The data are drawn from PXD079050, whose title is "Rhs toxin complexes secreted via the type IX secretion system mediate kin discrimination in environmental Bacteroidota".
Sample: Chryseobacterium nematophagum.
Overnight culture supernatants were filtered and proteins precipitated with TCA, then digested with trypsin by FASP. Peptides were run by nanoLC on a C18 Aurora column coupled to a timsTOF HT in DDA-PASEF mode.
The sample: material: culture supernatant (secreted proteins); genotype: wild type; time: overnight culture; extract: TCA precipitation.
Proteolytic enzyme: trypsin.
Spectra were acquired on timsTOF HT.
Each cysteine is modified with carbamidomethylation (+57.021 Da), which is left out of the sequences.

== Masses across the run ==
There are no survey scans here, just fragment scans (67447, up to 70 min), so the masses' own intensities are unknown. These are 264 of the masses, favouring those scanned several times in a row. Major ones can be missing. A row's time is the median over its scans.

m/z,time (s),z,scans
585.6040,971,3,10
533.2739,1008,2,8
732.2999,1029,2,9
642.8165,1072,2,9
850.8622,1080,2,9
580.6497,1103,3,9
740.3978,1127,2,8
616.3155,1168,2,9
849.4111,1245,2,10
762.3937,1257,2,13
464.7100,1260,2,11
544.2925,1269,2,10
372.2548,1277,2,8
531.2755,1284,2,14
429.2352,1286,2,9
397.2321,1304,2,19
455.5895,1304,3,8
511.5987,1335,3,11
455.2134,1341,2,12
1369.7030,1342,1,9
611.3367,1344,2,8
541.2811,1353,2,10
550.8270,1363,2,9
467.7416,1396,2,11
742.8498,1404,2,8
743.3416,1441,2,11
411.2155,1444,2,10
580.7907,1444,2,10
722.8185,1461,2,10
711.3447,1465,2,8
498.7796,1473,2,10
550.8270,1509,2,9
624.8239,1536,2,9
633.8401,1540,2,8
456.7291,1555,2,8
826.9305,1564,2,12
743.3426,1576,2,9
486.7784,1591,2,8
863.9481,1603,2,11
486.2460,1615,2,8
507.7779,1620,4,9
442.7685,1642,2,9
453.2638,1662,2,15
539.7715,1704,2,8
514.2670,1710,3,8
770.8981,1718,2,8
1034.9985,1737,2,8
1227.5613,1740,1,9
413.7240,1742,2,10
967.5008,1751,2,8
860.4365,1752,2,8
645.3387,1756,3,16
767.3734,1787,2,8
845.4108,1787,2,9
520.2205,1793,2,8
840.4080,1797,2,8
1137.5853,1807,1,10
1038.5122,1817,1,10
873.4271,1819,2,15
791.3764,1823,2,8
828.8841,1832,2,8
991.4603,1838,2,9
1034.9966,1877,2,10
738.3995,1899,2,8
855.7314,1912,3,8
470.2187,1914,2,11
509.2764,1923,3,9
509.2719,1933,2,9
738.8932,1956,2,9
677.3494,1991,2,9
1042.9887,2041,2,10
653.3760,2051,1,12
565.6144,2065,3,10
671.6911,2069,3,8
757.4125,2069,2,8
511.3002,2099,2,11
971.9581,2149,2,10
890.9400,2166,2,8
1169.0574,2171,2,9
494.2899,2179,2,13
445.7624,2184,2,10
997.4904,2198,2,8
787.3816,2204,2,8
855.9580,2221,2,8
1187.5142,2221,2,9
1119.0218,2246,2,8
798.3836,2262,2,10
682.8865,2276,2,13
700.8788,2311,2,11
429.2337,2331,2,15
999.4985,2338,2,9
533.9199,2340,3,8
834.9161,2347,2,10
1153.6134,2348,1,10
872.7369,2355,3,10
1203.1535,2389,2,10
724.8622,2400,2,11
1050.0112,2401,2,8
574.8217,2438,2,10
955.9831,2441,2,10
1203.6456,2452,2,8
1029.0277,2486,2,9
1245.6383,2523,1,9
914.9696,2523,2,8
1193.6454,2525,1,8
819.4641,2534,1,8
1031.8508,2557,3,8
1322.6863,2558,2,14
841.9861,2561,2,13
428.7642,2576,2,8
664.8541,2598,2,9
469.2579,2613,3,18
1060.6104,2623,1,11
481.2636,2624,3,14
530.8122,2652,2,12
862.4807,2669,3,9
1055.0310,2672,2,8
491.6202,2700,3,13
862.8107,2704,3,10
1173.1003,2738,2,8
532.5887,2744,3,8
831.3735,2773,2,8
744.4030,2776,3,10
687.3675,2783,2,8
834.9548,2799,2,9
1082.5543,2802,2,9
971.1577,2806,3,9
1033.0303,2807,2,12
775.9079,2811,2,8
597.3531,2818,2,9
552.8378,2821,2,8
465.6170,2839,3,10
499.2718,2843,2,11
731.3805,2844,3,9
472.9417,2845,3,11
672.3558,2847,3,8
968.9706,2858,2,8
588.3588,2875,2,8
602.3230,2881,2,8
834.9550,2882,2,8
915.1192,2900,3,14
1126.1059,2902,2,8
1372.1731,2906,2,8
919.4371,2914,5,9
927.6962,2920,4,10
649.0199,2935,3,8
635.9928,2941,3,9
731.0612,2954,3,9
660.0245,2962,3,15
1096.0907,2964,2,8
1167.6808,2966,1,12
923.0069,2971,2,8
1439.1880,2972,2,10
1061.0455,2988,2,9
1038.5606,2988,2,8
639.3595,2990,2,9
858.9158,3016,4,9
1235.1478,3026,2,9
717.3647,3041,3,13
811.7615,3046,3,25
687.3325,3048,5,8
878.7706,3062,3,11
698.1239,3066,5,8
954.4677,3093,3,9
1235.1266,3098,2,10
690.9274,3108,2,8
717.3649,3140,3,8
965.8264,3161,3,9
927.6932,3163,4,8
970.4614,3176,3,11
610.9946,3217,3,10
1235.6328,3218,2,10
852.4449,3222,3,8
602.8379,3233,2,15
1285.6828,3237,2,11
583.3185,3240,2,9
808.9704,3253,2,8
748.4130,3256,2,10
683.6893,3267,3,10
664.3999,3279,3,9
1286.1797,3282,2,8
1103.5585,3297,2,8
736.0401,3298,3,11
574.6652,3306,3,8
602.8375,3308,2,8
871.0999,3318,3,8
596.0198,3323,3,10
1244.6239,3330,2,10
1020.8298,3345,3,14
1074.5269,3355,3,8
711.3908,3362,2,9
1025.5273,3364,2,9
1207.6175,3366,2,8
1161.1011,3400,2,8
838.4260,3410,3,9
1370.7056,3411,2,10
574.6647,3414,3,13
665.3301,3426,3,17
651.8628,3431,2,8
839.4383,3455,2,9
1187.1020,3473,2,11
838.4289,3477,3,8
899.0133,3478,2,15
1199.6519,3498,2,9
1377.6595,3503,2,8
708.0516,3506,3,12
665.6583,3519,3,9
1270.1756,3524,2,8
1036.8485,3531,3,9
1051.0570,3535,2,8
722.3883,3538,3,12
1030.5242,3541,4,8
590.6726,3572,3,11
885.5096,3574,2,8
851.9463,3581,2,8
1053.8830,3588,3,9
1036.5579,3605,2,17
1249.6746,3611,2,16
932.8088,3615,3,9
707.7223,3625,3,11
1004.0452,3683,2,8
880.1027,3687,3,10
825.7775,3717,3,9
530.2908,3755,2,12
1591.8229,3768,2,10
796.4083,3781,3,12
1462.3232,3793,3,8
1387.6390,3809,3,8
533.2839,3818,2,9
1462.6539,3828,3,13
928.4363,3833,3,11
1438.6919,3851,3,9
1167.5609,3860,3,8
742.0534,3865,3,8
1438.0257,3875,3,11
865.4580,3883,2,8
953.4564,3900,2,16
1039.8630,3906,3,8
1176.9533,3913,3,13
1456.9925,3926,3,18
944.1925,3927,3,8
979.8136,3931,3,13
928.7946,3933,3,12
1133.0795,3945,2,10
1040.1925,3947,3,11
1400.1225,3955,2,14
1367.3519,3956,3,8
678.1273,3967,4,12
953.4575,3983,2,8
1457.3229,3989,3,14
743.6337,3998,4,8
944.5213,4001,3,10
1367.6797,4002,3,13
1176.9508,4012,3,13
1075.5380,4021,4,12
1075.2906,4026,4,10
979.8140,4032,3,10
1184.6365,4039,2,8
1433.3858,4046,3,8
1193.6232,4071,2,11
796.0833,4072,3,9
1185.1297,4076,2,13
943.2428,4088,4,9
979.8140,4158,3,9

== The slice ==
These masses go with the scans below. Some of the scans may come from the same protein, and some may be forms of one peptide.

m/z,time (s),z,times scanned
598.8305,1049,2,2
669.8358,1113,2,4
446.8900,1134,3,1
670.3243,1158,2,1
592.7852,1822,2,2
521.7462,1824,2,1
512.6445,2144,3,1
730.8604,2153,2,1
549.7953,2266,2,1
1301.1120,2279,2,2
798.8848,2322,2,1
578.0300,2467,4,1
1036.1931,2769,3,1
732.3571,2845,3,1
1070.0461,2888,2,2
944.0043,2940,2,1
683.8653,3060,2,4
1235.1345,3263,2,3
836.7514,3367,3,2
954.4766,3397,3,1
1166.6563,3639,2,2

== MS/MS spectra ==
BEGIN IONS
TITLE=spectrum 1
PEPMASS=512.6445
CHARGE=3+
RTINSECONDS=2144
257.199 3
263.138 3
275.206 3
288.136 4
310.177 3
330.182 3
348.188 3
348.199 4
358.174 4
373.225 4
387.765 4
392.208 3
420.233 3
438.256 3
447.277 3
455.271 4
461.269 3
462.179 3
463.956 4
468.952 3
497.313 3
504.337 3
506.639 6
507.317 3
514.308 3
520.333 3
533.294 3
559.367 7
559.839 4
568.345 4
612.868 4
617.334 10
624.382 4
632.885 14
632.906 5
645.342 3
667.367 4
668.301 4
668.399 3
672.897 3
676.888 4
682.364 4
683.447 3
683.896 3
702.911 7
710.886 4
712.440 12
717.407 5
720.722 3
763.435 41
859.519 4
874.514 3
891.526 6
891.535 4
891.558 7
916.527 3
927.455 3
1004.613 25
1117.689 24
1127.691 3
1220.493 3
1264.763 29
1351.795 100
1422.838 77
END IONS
Top candidate: LASFLLKPEVYKK
Confidence: 0.99
Source protein: Hypoxanthine phosphoribosyltransferase (D1631_14705, A0A3M7LBB7)
Ions assigned: 275.206 -> y2+, 763.435 -> y6+, 891.526 -> y7+, 1004.613 -> y8+, 1117.689 -> y9+, 1264.763 -> y10+, 632.885 -> y10++, 1351.795 -> y11+, 1422.838 -> y12+, 257.199 -> y2-H2O+, 702.911 -> y12-H2O++, 514.308 -> b5-H2O+, 506.639 -> p-H2O+++, 263.138 -> int. VY, 330.182 -> int. SFL-H2O, 348.188 -> int. SFL

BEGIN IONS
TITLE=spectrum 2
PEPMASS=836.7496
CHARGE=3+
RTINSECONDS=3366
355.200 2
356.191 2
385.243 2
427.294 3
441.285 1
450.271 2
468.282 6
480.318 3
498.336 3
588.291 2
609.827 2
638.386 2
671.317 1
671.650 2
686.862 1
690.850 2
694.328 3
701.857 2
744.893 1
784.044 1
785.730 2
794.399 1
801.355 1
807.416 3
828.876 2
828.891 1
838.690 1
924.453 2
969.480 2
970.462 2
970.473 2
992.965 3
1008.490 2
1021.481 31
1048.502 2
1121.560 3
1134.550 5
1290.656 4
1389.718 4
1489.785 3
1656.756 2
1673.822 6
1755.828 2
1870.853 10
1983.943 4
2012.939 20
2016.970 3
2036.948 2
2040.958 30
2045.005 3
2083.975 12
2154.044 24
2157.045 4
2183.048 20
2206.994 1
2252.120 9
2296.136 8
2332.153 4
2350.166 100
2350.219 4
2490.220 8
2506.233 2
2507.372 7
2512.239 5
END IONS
Top candidate: GTPVLGLDVWEHAYYLNYQNR
Confidence: 0.99
Source protein: Superoxide dismutase (D1632_03205, A0A3M7LE33)
Ions assigned: 694.328 -> y5+, 807.416 -> y6+, 970.473 -> y7+, 671.317 -> y10++, 1656.756 -> y12+, 828.876 -> y12++, 1755.828 -> y13+, 1870.853 -> y14+, 1983.943 -> y15+, 2040.958 -> y16+, 2154.044 -> y17+, 2350.166 -> y19+, 355.200 -> b4+, 468.282 -> b5+, 638.386 -> b7+, 2332.153 -> y19-H2O+, 450.271 -> b5-H2O+, 480.318 -> int. PVLGL

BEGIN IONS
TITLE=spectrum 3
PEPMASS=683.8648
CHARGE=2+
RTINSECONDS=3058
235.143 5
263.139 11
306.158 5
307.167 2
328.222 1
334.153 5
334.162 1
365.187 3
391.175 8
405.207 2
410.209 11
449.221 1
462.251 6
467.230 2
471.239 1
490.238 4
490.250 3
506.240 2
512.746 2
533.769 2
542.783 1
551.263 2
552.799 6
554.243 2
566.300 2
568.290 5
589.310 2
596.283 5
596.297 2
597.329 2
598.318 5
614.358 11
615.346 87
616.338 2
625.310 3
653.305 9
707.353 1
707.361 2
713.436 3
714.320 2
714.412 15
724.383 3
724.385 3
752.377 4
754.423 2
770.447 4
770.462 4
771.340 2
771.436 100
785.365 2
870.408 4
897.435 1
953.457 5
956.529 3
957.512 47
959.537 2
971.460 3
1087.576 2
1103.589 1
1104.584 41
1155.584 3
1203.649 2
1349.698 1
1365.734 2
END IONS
Top candidate: no peptide assigned
Some peaks fit a peptide that may have been co-isolated: YVFWGVPITQR (2+), giving 263.139 -> b2+, 410.209 -> b3+, 596.283 -> b4+, 614.358 -> y5+, 653.305 -> b5+, 752.377 -> b6+, 770.447 -> y7+, 956.529 -> y8+

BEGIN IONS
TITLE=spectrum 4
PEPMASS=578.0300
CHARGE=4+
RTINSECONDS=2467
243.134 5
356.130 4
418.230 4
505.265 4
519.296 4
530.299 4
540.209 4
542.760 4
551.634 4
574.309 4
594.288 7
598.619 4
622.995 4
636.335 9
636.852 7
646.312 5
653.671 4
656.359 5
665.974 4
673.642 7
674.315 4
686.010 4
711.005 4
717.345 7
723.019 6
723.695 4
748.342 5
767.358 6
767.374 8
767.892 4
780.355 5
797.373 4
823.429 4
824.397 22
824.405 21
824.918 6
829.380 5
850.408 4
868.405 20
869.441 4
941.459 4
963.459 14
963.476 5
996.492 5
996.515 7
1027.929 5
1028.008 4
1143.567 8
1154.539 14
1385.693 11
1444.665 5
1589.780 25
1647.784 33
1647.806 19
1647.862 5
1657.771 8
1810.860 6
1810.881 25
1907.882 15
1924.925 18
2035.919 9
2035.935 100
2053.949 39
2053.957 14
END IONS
Top candidate: AAIENYGGFDKFKTDFSEAAK
Confidence: 0.99
Source protein: Superoxide dismutase (D1632_03205, A0A3M7LE33)
Ions assigned: 418.230 -> y4+, 505.265 -> y5+, 767.358 -> y7+, 868.405 -> y8+, 996.492 -> y9+, 1143.567 -> y10+, 636.335 -> y11++, 767.374 -> y13++, 1647.806 -> y15+, 824.405 -> y15++, 1810.860 -> y16+, 1924.925 -> y17+, 2053.949 -> y18+, 723.019 -> y19+++, 1657.771 -> b15+, 674.315 -> b18+++, 850.408 -> y8-H2O+, 1907.882 -> y17-NH3+, 2035.935 -> y18-H2O+, 243.134 -> int. IE, 519.296 -> int. DKFK

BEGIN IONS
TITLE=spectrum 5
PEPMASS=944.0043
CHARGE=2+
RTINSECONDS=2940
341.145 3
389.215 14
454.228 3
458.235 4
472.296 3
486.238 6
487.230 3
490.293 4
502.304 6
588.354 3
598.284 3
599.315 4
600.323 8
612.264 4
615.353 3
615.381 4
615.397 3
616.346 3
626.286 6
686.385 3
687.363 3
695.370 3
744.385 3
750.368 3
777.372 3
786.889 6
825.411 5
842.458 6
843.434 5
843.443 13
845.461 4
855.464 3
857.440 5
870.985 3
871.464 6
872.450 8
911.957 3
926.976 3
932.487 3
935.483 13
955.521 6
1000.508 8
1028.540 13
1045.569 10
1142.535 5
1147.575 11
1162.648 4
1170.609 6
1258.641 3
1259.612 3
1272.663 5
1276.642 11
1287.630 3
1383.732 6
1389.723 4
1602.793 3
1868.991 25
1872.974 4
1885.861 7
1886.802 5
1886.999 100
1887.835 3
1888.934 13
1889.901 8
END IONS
Top candidate: QGIGFITTNIPNELKNQ
Confidence: 0.90
Source protein: Glycerophosphodiester phosphodiesterase (D1632_14830, A0A3M7L9Z6)
Ions assigned: 389.215 -> y3+, 502.304 -> y4+, 955.521 -> y8+, 1170.609 -> y10+, 616.346 -> b6+, 932.487 -> b9+, 1045.569 -> b10+, 825.411 -> y7-NH3+, 842.458 -> y15-H2O++, 871.464 -> y16-NH3++, 486.238 -> b5-NH3+, 599.315 -> b6-NH3+, 1028.540 -> b10-NH3+, 588.354 -> a6+, 935.483 -> p-NH3++, 1886.999 -> p+, 341.145 -> int. PNE, 454.228 -> int. IPNE

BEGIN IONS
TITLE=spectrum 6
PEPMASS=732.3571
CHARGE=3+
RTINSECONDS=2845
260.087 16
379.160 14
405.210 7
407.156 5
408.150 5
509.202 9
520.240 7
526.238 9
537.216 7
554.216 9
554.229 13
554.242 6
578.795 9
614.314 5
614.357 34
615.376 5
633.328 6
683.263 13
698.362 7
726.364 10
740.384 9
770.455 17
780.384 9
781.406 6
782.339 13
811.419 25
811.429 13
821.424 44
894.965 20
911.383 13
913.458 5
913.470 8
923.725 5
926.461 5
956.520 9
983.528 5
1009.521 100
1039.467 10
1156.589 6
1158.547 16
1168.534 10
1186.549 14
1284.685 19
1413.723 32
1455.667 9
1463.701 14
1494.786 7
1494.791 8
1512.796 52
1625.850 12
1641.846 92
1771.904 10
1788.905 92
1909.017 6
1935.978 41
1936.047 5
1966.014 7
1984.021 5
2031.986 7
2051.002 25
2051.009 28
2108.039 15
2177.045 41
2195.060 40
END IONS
Top candidate: SGDFFEVEKFPTASYEITK
Confidence: 0.99
Source protein: YceI family protein (D1632_15250, A0A3M7L848)
Ions assigned: 740.384 -> y6+, 811.419 -> y7+, 1009.521 -> y9+, 1156.589 -> y10+, 578.795 -> y10++, 1284.685 -> y11+, 1413.723 -> y12+, 1512.796 -> y13+, 1641.846 -> y14+, 821.424 -> y14++, 1788.905 -> y15+, 894.965 -> y15++, 1935.978 -> y16+, 2051.002 -> y17+, 2108.039 -> y18+, 260.087 -> b3+, 407.156 -> b4+, 554.229 -> b5+, 683.263 -> b6+, 782.339 -> b7+, 911.383 -> b8+, 1039.467 -> b9+, 520.240 -> b9++, 1186.549 -> b10+, 1455.667 -> b13+, 698.362 -> y12-H2O++, 1494.786 -> y13-H2O+, 1771.904 -> y15-NH3+, 1168.534 -> b10-H2O+, 379.160 -> a4+, 1158.547 -> a10+, 726.364 -> p-H2O+++, 2195.060 -> p+, 405.210 -> int. EKF

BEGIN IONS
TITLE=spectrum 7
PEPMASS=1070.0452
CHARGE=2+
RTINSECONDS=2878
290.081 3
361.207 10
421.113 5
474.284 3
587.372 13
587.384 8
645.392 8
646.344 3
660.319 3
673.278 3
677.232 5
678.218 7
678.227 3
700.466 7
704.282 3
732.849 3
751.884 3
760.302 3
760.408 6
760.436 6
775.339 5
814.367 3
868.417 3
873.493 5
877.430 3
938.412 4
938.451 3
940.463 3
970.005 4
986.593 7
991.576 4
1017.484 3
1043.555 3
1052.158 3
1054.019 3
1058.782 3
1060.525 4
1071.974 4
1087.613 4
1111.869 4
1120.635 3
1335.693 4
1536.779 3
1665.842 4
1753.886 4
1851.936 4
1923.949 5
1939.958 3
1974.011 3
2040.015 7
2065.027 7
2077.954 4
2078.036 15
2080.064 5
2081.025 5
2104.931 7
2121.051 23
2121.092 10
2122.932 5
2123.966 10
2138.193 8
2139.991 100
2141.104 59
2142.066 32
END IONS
Top candidate: VTSVSEGDYNTLLDGNLTIK
Confidence: 0.90
Source protein: YceI family protein (D1632_15250, A0A3M7L848)
Ions assigned: 645.392 -> y6+, 760.408 -> y7+, 873.493 -> y8+, 986.593 -> y9+, 1536.779 -> y14+, 1665.842 -> y15+, 1851.936 -> y17+, 970.005 -> y18++, 2040.015 -> y19+, 660.319 -> b7+, 775.339 -> b8+, 938.412 -> b9+, 868.417 -> y16-NH3++

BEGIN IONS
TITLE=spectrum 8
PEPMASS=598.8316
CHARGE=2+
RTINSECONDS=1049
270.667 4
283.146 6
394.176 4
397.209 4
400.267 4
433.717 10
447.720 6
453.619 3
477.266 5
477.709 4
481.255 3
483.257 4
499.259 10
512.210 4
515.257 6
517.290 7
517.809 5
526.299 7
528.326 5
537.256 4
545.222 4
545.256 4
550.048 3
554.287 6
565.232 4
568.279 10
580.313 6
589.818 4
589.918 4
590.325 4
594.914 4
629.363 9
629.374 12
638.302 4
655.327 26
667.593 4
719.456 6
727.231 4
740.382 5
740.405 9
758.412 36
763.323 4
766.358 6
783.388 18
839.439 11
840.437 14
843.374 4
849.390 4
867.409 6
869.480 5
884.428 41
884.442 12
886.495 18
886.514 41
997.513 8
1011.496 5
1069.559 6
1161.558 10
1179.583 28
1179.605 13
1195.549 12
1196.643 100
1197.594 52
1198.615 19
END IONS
Top candidate: YFKETQRPK
Confidence: 0.99
Source protein: Hypoxanthine phosphoribosyltransferase (D1631_14705, A0A3M7LBB7)
Ions assigned: 400.267 -> y3+, 528.326 -> y4+, 629.374 -> y5+, 758.412 -> y6+, 886.514 -> y7+, 517.290 -> y8++, 568.279 -> b4+, 740.405 -> y6-H2O+, 869.480 -> y7-NH3+, 283.146 -> a2+, 589.818 -> p-H2O++, 1196.643 -> p+, 590.325 -> p-H2O++ M+1

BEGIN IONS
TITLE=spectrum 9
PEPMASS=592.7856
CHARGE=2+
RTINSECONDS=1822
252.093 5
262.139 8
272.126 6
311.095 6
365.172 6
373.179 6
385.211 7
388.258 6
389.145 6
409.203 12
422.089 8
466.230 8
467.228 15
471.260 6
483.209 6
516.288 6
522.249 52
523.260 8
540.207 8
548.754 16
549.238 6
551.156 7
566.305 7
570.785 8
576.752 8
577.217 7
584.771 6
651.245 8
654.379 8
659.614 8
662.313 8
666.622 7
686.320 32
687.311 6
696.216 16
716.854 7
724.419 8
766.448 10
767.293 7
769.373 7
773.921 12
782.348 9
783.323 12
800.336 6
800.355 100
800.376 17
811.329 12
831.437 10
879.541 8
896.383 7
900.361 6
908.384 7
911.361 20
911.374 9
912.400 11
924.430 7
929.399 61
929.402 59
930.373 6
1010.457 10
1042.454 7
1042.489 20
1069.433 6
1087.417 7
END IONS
Against scan 4, this peptide measures about 1124.53 Da lighter. Moved by the same mass: scan 4's y15+ to 523.260 (y5+ here), y16+ to 686.320 (y6+ here), y18+ to 929.399 (y8+ here).
Top candidate: AAIENYGGFDK
Confidence: 0.99
Source protein: Superoxide dismutase (D1632_03205, A0A3M7LE33)
Ions assigned: 262.139 -> y2+, 409.203 -> y3+, 466.230 -> y4+, 523.260 -> y5+, 686.320 -> y6+, 800.355 -> y7+, 929.399 -> y8+, 1042.489 -> y9+, 385.211 -> b4+, 662.313 -> b6+, 782.348 -> y7-H2O+, 783.323 -> y7-NH3+, 911.374 -> y8-H2O+, 548.754 -> y10-NH3++

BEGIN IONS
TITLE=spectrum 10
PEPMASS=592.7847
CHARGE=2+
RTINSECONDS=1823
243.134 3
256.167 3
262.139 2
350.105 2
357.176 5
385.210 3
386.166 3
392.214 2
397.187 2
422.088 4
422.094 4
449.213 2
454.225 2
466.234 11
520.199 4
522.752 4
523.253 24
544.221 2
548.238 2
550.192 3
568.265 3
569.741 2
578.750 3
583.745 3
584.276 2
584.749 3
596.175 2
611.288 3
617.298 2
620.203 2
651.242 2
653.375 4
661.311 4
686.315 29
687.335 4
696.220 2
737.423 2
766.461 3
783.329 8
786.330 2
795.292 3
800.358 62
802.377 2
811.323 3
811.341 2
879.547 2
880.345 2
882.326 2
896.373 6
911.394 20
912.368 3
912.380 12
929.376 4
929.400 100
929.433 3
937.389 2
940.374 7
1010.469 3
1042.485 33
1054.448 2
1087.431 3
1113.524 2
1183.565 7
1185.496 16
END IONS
Same precursor as scan 9 and at about the same time. Shared peaks include scan 9's b4+, y2+, y4+, y5+, y6+, y7+, y8+ and y9+.
Top candidate: AAIENYGGFDK
Confidence: 0.99
Source protein: Superoxide dismutase (D1632_03205, A0A3M7LE33)
Ions assigned: 262.139 -> y2+, 466.234 -> y4+, 523.253 -> y5+, 686.315 -> y6+, 800.358 -> y7+, 929.400 -> y8+, 1042.485 -> y9+, 1113.524 -> y10+, 256.167 -> b3+, 385.210 -> b4+, 783.329 -> y7-NH3+, 911.394 -> y8-H2O+, 912.368 -> y8-NH3+, 584.276 -> p-NH3++, 243.134 -> int. IE, 357.176 -> int. IEN

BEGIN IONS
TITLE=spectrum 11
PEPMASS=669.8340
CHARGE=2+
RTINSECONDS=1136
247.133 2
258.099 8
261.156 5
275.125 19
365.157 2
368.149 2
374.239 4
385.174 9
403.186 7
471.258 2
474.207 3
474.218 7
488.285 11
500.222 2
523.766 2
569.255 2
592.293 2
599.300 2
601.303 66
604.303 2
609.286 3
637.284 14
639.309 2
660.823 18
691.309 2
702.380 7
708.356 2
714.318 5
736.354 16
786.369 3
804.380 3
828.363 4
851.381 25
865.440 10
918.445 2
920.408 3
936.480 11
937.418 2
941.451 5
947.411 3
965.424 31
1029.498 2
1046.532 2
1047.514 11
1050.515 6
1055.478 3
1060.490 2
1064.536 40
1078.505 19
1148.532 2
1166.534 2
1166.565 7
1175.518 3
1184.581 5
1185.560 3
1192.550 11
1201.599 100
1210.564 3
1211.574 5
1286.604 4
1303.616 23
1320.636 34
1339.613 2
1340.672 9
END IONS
Top candidate: HHQAYVDNLNK
Confidence: 0.99
Source protein: Superoxide dismutase (D1632_03205, A0A3M7LE33)
Ions assigned: 261.156 -> y2+, 374.239 -> y3+, 488.285 -> y4+, 702.380 -> y6+, 865.440 -> y7+, 936.480 -> y8+, 1064.536 -> y9+, 1201.599 -> y10+, 601.303 -> y10++, 275.125 -> b2+, 403.186 -> b3+, 474.218 -> b4+, 637.284 -> b5+, 736.354 -> b6+, 851.381 -> b7+, 965.424 -> b8+, 1078.505 -> b9+, 1192.550 -> b10+, 471.258 -> y4-NH3+, 1046.532 -> y9-H2O+, 1047.514 -> y9-NH3+, 523.766 -> y9-H2O++, 1184.581 -> y10-NH3+, 592.293 -> y10-H2O++, 385.174 -> b3-H2O+, 947.411 -> b8-H2O+, 474.207 -> b8-H2O++, 1060.490 -> b9-H2O+, 1175.518 -> b10-NH3+, 247.133 -> a2+, 609.286 -> a5+, 708.356 -> a6+, 1050.515 -> a9+, 660.823 -> p-H2O++

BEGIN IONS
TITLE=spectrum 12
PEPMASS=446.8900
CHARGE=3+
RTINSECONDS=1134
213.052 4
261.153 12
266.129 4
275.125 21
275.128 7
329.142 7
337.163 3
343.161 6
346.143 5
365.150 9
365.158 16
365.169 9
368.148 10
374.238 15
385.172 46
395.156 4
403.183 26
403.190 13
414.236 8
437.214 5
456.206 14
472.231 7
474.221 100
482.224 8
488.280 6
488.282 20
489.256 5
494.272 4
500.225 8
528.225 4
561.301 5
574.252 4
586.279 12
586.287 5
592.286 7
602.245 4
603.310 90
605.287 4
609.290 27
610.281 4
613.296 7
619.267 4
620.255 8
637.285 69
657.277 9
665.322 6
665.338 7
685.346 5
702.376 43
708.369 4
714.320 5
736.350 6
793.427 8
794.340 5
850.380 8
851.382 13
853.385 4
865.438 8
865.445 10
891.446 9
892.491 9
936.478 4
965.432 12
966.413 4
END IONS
The same neutral mass as scan 11, at another charge and at about the same time. The peaks in common include that scan's b7+, b8+, y2+, y3+, y4+, y6+, y7+ and y8+.
Top candidate: HHQAYVDNLNK
Confidence: 0.99
Source protein: Superoxide dismutase (D1632_03205, A0A3M7LE33)
Ions assigned: 261.153 -> y2+, 374.238 -> y3+, 488.282 -> y4+, 603.310 -> y5+, 702.376 -> y6+, 865.445 -> y7+, 936.478 -> y8+, 275.125 -> b2+, 403.183 -> b3+, 474.221 -> b4+, 637.285 -> b5+, 736.350 -> b6+, 851.382 -> b7+, 965.432 -> b8+, 586.287 -> y5-NH3+, 685.346 -> y6-NH3+, 385.172 -> b3-H2O+, 456.206 -> b4-H2O+, 619.267 -> b5-H2O+, 620.255 -> b5-NH3+, 609.290 -> a5+, 337.163 -> int. HQA, 343.161 -> int. DNL, 500.225 -> int. HQAY

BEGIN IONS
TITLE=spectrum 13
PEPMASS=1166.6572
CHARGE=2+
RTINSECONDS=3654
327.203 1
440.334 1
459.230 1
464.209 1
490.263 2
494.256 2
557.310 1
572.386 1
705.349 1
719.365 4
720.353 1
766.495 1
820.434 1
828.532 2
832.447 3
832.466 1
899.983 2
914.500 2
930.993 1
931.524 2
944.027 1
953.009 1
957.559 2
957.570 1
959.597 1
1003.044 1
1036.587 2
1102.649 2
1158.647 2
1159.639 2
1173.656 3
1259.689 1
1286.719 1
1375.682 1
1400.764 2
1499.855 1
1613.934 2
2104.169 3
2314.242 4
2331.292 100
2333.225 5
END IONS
Top candidate: no reliable match
Some peaks fit a peptide that may have been co-isolated: NLVTGAYLVNITDEAGKVVLNK (2+), giving 327.203 -> b3+, 828.532 -> y8+, 931.524 -> b9+, 957.570 -> y9+, 1158.647 -> b11+, 2104.169 -> y20+

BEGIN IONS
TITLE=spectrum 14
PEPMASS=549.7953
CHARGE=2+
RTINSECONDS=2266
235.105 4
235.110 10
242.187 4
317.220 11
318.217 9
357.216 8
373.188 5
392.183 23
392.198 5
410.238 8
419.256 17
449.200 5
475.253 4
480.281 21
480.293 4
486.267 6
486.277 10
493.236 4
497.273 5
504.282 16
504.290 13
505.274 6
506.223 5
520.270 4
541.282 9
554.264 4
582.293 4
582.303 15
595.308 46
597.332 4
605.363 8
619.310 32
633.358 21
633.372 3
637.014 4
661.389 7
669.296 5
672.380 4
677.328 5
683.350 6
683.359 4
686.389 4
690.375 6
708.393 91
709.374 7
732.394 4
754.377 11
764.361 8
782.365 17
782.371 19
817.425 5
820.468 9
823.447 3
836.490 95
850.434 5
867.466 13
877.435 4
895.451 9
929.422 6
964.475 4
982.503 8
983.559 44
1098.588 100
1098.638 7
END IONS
Top candidate: DFKLDYIGK
Confidence: 0.99
Source protein: Hypoxanthine phosphoribosyltransferase (D1631_14705, A0A3M7LBB7)
Ions assigned: 317.220 -> y3+, 480.281 -> y4+, 595.308 -> y5+, 708.393 -> y6+, 836.490 -> y7+, 983.559 -> y8+, 504.282 -> b4+, 619.310 -> b5+, 782.371 -> b6+, 895.451 -> b7+, 690.375 -> y6-H2O+, 410.238 -> y7-NH3++, 373.188 -> b3-H2O+, 486.267 -> b4-H2O+, 764.361 -> b6-H2O+, 877.435 -> b7-H2O+, 235.110 -> a2+, 754.377 -> a6+, 867.466 -> a7+, 541.282 -> p-NH3++, 1098.588 -> p+, 242.187 -> int. KL, 357.216 -> int. KLD, 392.183 -> int. LDY, 449.200 -> int. DYIG

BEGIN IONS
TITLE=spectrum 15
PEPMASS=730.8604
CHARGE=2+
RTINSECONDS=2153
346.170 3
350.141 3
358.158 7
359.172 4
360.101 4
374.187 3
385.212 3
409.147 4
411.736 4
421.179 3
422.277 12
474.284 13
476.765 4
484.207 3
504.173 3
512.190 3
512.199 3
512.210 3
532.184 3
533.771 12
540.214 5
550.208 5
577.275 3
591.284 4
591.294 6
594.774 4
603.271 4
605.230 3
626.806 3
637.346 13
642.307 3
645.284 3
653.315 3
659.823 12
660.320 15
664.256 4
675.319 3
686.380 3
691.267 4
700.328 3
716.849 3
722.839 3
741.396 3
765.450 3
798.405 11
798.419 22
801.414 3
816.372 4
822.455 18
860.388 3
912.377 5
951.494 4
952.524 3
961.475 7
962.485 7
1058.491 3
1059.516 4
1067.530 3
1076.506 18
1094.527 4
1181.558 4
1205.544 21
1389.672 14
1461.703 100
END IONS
Compared with scan 9, this peptide measures about 276.15 Da heavier. Recurring here: scan 9's b4+. Moved by the same mass: that scan's y7+ to 1076.506 (y9+ here), y8+ to 1205.544 (y10+ here).
Top candidate: AAIEN(deam)YGGFDKFK
Confidence: 0.99
Source protein: Superoxide dismutase (D1632_03205, A0A3M7LE33)
Ions assigned: 422.277 -> y3+, 741.396 -> y6+, 798.419 -> y7+, 961.475 -> y8+, 1076.506 -> y9+, 1205.544 -> y10+, 603.271 -> y10++, 659.823 -> y11++, 1389.672 -> y12+, 385.212 -> b4+, 1058.491 -> y9-H2O+, 594.774 -> y10-NH3++, 645.284 -> b6-H2O+, 660.320 -> y11++ M+1, 962.485 -> y8+ M+1

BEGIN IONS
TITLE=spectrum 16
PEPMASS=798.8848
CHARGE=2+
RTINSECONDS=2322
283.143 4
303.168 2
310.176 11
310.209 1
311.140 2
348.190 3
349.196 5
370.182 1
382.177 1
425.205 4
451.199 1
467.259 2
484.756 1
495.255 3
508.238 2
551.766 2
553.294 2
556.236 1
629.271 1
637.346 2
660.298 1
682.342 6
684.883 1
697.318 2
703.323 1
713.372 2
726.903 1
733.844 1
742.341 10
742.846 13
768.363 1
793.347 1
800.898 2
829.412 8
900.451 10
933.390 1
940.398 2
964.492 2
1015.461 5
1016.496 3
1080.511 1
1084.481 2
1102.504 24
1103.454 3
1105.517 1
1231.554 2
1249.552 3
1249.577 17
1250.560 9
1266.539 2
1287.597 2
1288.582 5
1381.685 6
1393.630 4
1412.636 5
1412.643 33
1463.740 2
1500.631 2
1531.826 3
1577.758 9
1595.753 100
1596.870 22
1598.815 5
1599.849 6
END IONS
Top candidate: IAYFSDAFEKDYK
Confidence: 0.99
Source protein: T9SS C-terminal target domain-containing protein (D1632_08930, A0A3M7LCC8)
Ions assigned: 310.176 -> y2+, 425.205 -> y3+, 553.294 -> y4+, 682.342 -> y5+, 829.412 -> y6+, 900.451 -> y7+, 1015.461 -> y8+, 508.238 -> y8++, 1102.504 -> y9+, 551.766 -> y9++, 1249.577 -> y10+, 1412.636 -> y11+, 742.341 -> y12++, 348.190 -> b3+, 495.255 -> b4+, 697.318 -> b6+, 768.363 -> b7+, 1287.597 -> b11+, 1084.481 -> y9-H2O+, 1231.554 -> y10-H2O+, 382.177 -> int. AYF, 742.846 -> y12++ M+1

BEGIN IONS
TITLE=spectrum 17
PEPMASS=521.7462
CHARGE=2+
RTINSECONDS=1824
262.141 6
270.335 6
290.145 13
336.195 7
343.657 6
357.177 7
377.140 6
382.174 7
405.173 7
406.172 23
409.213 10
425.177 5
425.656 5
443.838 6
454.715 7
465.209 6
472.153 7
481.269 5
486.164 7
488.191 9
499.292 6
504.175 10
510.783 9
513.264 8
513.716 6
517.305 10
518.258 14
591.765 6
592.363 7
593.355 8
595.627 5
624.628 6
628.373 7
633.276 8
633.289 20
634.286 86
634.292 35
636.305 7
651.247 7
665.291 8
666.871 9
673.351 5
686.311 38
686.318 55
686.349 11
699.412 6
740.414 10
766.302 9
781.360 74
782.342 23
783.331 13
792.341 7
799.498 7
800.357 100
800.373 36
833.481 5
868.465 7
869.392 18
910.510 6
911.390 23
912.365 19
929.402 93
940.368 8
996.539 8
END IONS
Against scan 10, this peptide measures about 142.08 Da lighter. Shared peaks include scan 10's y2+, y6+, y7+ and y8+.
Top candidate: IENYGGFDK
Confidence: 0.95
Source protein: Superoxide dismutase (D1632_03205, A0A3M7LE33)
Ions assigned: 262.141 -> y2+, 409.213 -> y3+, 686.311 -> y6+, 343.657 -> y6++, 800.357 -> y7+, 929.402 -> y8+, 465.209 -> y8++, 357.177 -> b3+, 634.286 -> b6+, 781.360 -> b7+, 782.342 -> y7-H2O+, 783.331 -> y7-NH3+, 911.390 -> y8-H2O+, 912.365 -> y8-NH3+

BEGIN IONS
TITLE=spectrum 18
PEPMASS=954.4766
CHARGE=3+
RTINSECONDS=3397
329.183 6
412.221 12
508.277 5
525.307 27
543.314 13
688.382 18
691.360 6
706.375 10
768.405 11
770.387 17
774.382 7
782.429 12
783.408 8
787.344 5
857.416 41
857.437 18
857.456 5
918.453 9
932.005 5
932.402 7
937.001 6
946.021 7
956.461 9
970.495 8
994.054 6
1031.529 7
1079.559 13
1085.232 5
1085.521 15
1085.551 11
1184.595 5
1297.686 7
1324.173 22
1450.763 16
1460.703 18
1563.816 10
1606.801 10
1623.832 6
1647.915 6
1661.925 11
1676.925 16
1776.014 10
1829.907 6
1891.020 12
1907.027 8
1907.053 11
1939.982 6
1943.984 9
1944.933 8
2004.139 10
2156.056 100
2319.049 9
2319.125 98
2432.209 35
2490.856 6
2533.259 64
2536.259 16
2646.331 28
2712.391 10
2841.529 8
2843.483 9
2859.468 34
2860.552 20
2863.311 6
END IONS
Top candidate: NTITIYPNPAQNEFNIIFPTHTMGK
Confidence: 0.90
Source protein: T9SS C-terminal target domain-containing protein (D1632_08930, A0A3M7LCC8)
Ions assigned: 918.453 -> y8+, 1031.529 -> y9+, 1944.933 -> y17+, 2156.056 -> y19+, 2319.125 -> y20+, 2432.209 -> y21+, 2533.259 -> y22+, 2646.331 -> y23+, 329.183 -> b3+, 543.314 -> b5+, 706.375 -> b6+, 1085.551 -> b10+, 1943.984 -> b17+, 1829.907 -> y16-H2O+, 412.221 -> b4-H2O+, 525.307 -> b5-H2O+

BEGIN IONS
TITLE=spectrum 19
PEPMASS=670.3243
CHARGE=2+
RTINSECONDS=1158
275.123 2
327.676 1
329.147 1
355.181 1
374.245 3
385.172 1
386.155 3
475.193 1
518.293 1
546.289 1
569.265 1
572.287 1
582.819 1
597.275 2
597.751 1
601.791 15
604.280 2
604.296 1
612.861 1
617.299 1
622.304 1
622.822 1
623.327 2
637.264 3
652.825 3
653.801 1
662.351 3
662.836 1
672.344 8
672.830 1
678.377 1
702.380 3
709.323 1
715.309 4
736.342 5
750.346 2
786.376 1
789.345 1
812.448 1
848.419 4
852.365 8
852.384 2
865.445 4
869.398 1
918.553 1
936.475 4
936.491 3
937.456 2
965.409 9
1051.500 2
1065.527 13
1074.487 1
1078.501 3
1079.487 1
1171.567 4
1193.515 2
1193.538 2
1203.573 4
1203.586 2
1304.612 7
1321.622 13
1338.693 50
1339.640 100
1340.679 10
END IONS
Against scan 11, the neutral mass is about 0.98 Da heavier. The peaks in common include scan 11's b2+, y3+, y6+, y7+ and y8+. Moved by the same mass, divided by the ion's charge: that scan's b7+ to 852.365, b9+ to 1079.487, b10+ to 1193.538, y9+ to 1065.527, y10++ to 601.791.
Top candidate: HHQ(deam)AYVDNLNK
Confidence: 0.98
Source protein: Superoxide dismutase (D1632_03205, A0A3M7LE33)
Ions assigned: 374.245 -> y3+, 702.380 -> y6+, 865.445 -> y7+, 936.475 -> y8+, 1065.527 -> y9+, 601.791 -> y10++, 275.123 -> b2+, 852.365 -> b7+, 1079.487 -> b9+, 1193.538 -> b10+, 597.275 -> b10++, 848.419 -> y7-NH3+, 386.155 -> b3-H2O+, 475.193 -> b8-NH3++, 1051.500 -> a9+, 1339.640 -> p+

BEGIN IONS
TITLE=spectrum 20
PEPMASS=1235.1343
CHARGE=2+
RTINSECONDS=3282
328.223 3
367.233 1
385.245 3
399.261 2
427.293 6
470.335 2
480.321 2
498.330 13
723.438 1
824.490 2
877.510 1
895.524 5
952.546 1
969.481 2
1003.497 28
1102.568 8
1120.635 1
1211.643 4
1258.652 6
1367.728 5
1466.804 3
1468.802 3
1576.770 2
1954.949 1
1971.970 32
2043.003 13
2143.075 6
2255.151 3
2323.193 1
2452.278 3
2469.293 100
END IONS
Top candidate: TLIVTSPEGVGYQ(deam)YVSDQALSIK
Confidence: 0.20
Next best: TLIVTSPEGVGYQYVSDQ(deam)ALSIK (confidence 0.20); anything else (confidence 0.60)
The site of the modification is ambiguous.
Source protein: Amino acid adenylation domain-containing protein (D1632_17355, A0A3M7L5R6), if the peptide is right
Ions assigned (first sequence): 2043.003 -> y19+, 2255.151 -> y21+, 328.223 -> b3+, 427.293 -> b4+, 2323.193 -> b22+, 2469.293 -> p+

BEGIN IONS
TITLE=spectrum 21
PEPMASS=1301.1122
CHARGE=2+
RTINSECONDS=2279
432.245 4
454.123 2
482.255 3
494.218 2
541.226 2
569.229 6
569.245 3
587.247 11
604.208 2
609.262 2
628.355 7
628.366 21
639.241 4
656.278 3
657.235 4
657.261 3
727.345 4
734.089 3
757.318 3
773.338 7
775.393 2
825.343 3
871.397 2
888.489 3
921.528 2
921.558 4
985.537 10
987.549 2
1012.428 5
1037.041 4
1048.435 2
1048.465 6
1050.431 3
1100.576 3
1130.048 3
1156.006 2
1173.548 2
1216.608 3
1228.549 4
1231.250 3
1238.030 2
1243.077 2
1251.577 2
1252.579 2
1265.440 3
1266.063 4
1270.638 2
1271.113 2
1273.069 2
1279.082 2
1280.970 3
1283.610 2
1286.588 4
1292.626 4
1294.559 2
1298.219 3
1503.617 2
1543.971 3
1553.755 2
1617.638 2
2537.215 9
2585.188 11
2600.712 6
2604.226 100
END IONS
Top candidate: NNDGSVSVSSTPNQDNPLM(ox)PVADVK
Confidence: 0.90
Source protein: Superoxide dismutase (D1632_03205, A0A3M7LE33)
Ions assigned: 432.245 -> y4+, 628.366 -> y6+, 775.393 -> y7+, 888.489 -> y8+, 985.537 -> y9+, 1553.755 -> y14+, 587.247 -> b6+, 773.338 -> b8+, 1048.465 -> b11+, 569.229 -> b6-H2O+, 657.235 -> b7-NH3+

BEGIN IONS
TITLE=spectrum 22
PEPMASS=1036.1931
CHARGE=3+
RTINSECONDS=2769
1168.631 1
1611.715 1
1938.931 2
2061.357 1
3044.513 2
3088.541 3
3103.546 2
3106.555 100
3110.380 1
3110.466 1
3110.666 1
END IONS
Top candidate: NNGGGHFNHTLFWEILTPGGSKEPVGNVK
Confidence: 0.60
Next best: anything else (confidence 0.40)
Source protein: Superoxide dismutase (D1632_03205, A0A3M7LE33), if the peptide is right
Ions assigned: 1168.631 -> y12+, 1611.715 -> b14+, 1938.931 -> b17+, 3106.555 -> p+

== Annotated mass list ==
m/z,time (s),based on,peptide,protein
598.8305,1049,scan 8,YFKETQRPK,Hypoxanthine phosphoribosyltransferase (A0A3M7LBB7)
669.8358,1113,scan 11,HHQAYVDNLNK,Superoxide dismutase (A0A3M7LE33)
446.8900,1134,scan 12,HHQAYVDNLNK,Superoxide dismutase (A0A3M7LE33)
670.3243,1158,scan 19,HHQ(deam)AYVDNLNK,Superoxide dismutase (A0A3M7LE33)
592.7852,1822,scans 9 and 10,AAIENYGGFDK,Superoxide dismutase (A0A3M7LE33)
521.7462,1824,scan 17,IENYGGFDK,Superoxide dismutase (A0A3M7LE33)
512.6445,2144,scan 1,LASFLLKPEVYKK,Hypoxanthine phosphoribosyltransferase (A0A3M7LBB7)
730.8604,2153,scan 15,AAIEN(deam)YGGFDKFK,Superoxide dismutase (A0A3M7LE33)
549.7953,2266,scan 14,DFKLDYIGK,Hypoxanthine phosphoribosyltransferase (A0A3M7LBB7)
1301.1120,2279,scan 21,NNDGSVSVSSTPNQDNPLM(ox)PVADVK,Superoxide dismutase (A0A3M7LE33)
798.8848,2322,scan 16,IAYFSDAFEKDYK,T9SS C-terminal target domain-containing protein (A0A3M7LCC8)
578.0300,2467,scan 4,AAIENYGGFDKFKTDFSEAAK,Superoxide dismutase (A0A3M7LE33)
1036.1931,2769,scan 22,NNGGGHFNHTLFWEILTPGGSKEPVGNVK (uncertain),"Superoxide dismutase (A0A3M7LE33), if the peptide is right"
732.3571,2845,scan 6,SGDFFEVEKFPTASYEITK,YceI family protein (A0A3M7L848)
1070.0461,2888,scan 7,VTSVSEGDYNTLLDGNLTIK,YceI family protein (A0A3M7L848)
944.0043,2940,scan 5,QGIGFITTNIPNELKNQ,Glycerophosphodiester phosphodiesterase (A0A3M7L9Z6)
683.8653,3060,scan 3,unknown,-
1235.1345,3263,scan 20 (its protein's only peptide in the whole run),TLIVTSPEGVGYQ(deam)YVSDQALSIK (only a guess),"Amino acid adenylation domain-containing protein (A0A3M7L5R6), if the peptide is right (rests on one peptide)"
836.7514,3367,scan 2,GTPVLGLDVWEHAYYLNYQNR,Superoxide dismutase (A0A3M7LE33)
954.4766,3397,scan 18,NTITIYPNPAQNEFNIIFPTHTMGK,T9SS C-terminal target domain-containing protein (A0A3M7LCC8)
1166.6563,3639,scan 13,unknown,-

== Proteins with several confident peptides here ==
- Scans 1, 8 and 14: 3 peptides of Hypoxanthine phosphoribosyltransferase (D1631_14705, A0A3M7LBB7). These scans cover residues 117-125 and 129-150 of its 184 residues.
- Scans 2, 4, 9, 10, 11, 12, 15, 17, 19 and 21: 7 peptides of Superoxide dismutase (D1632_03205, A0A3M7LE33). These scans cover residues 31-41, 97-117 and 130-175 of its 198 residues. Scan 22 may belong here too.
- Scans 6 and 7: 2 peptides of YceI family protein (D1632_15250, A0A3M7L848). These scans cover residues 119-157 of its 219 residues.
- Scans 16 and 18: 2 peptides of T9SS C-terminal target domain-containing protein (D1632_08930, A0A3M7LCC8). These scans cover residues 88-100 and 783-807 of its 863 residues.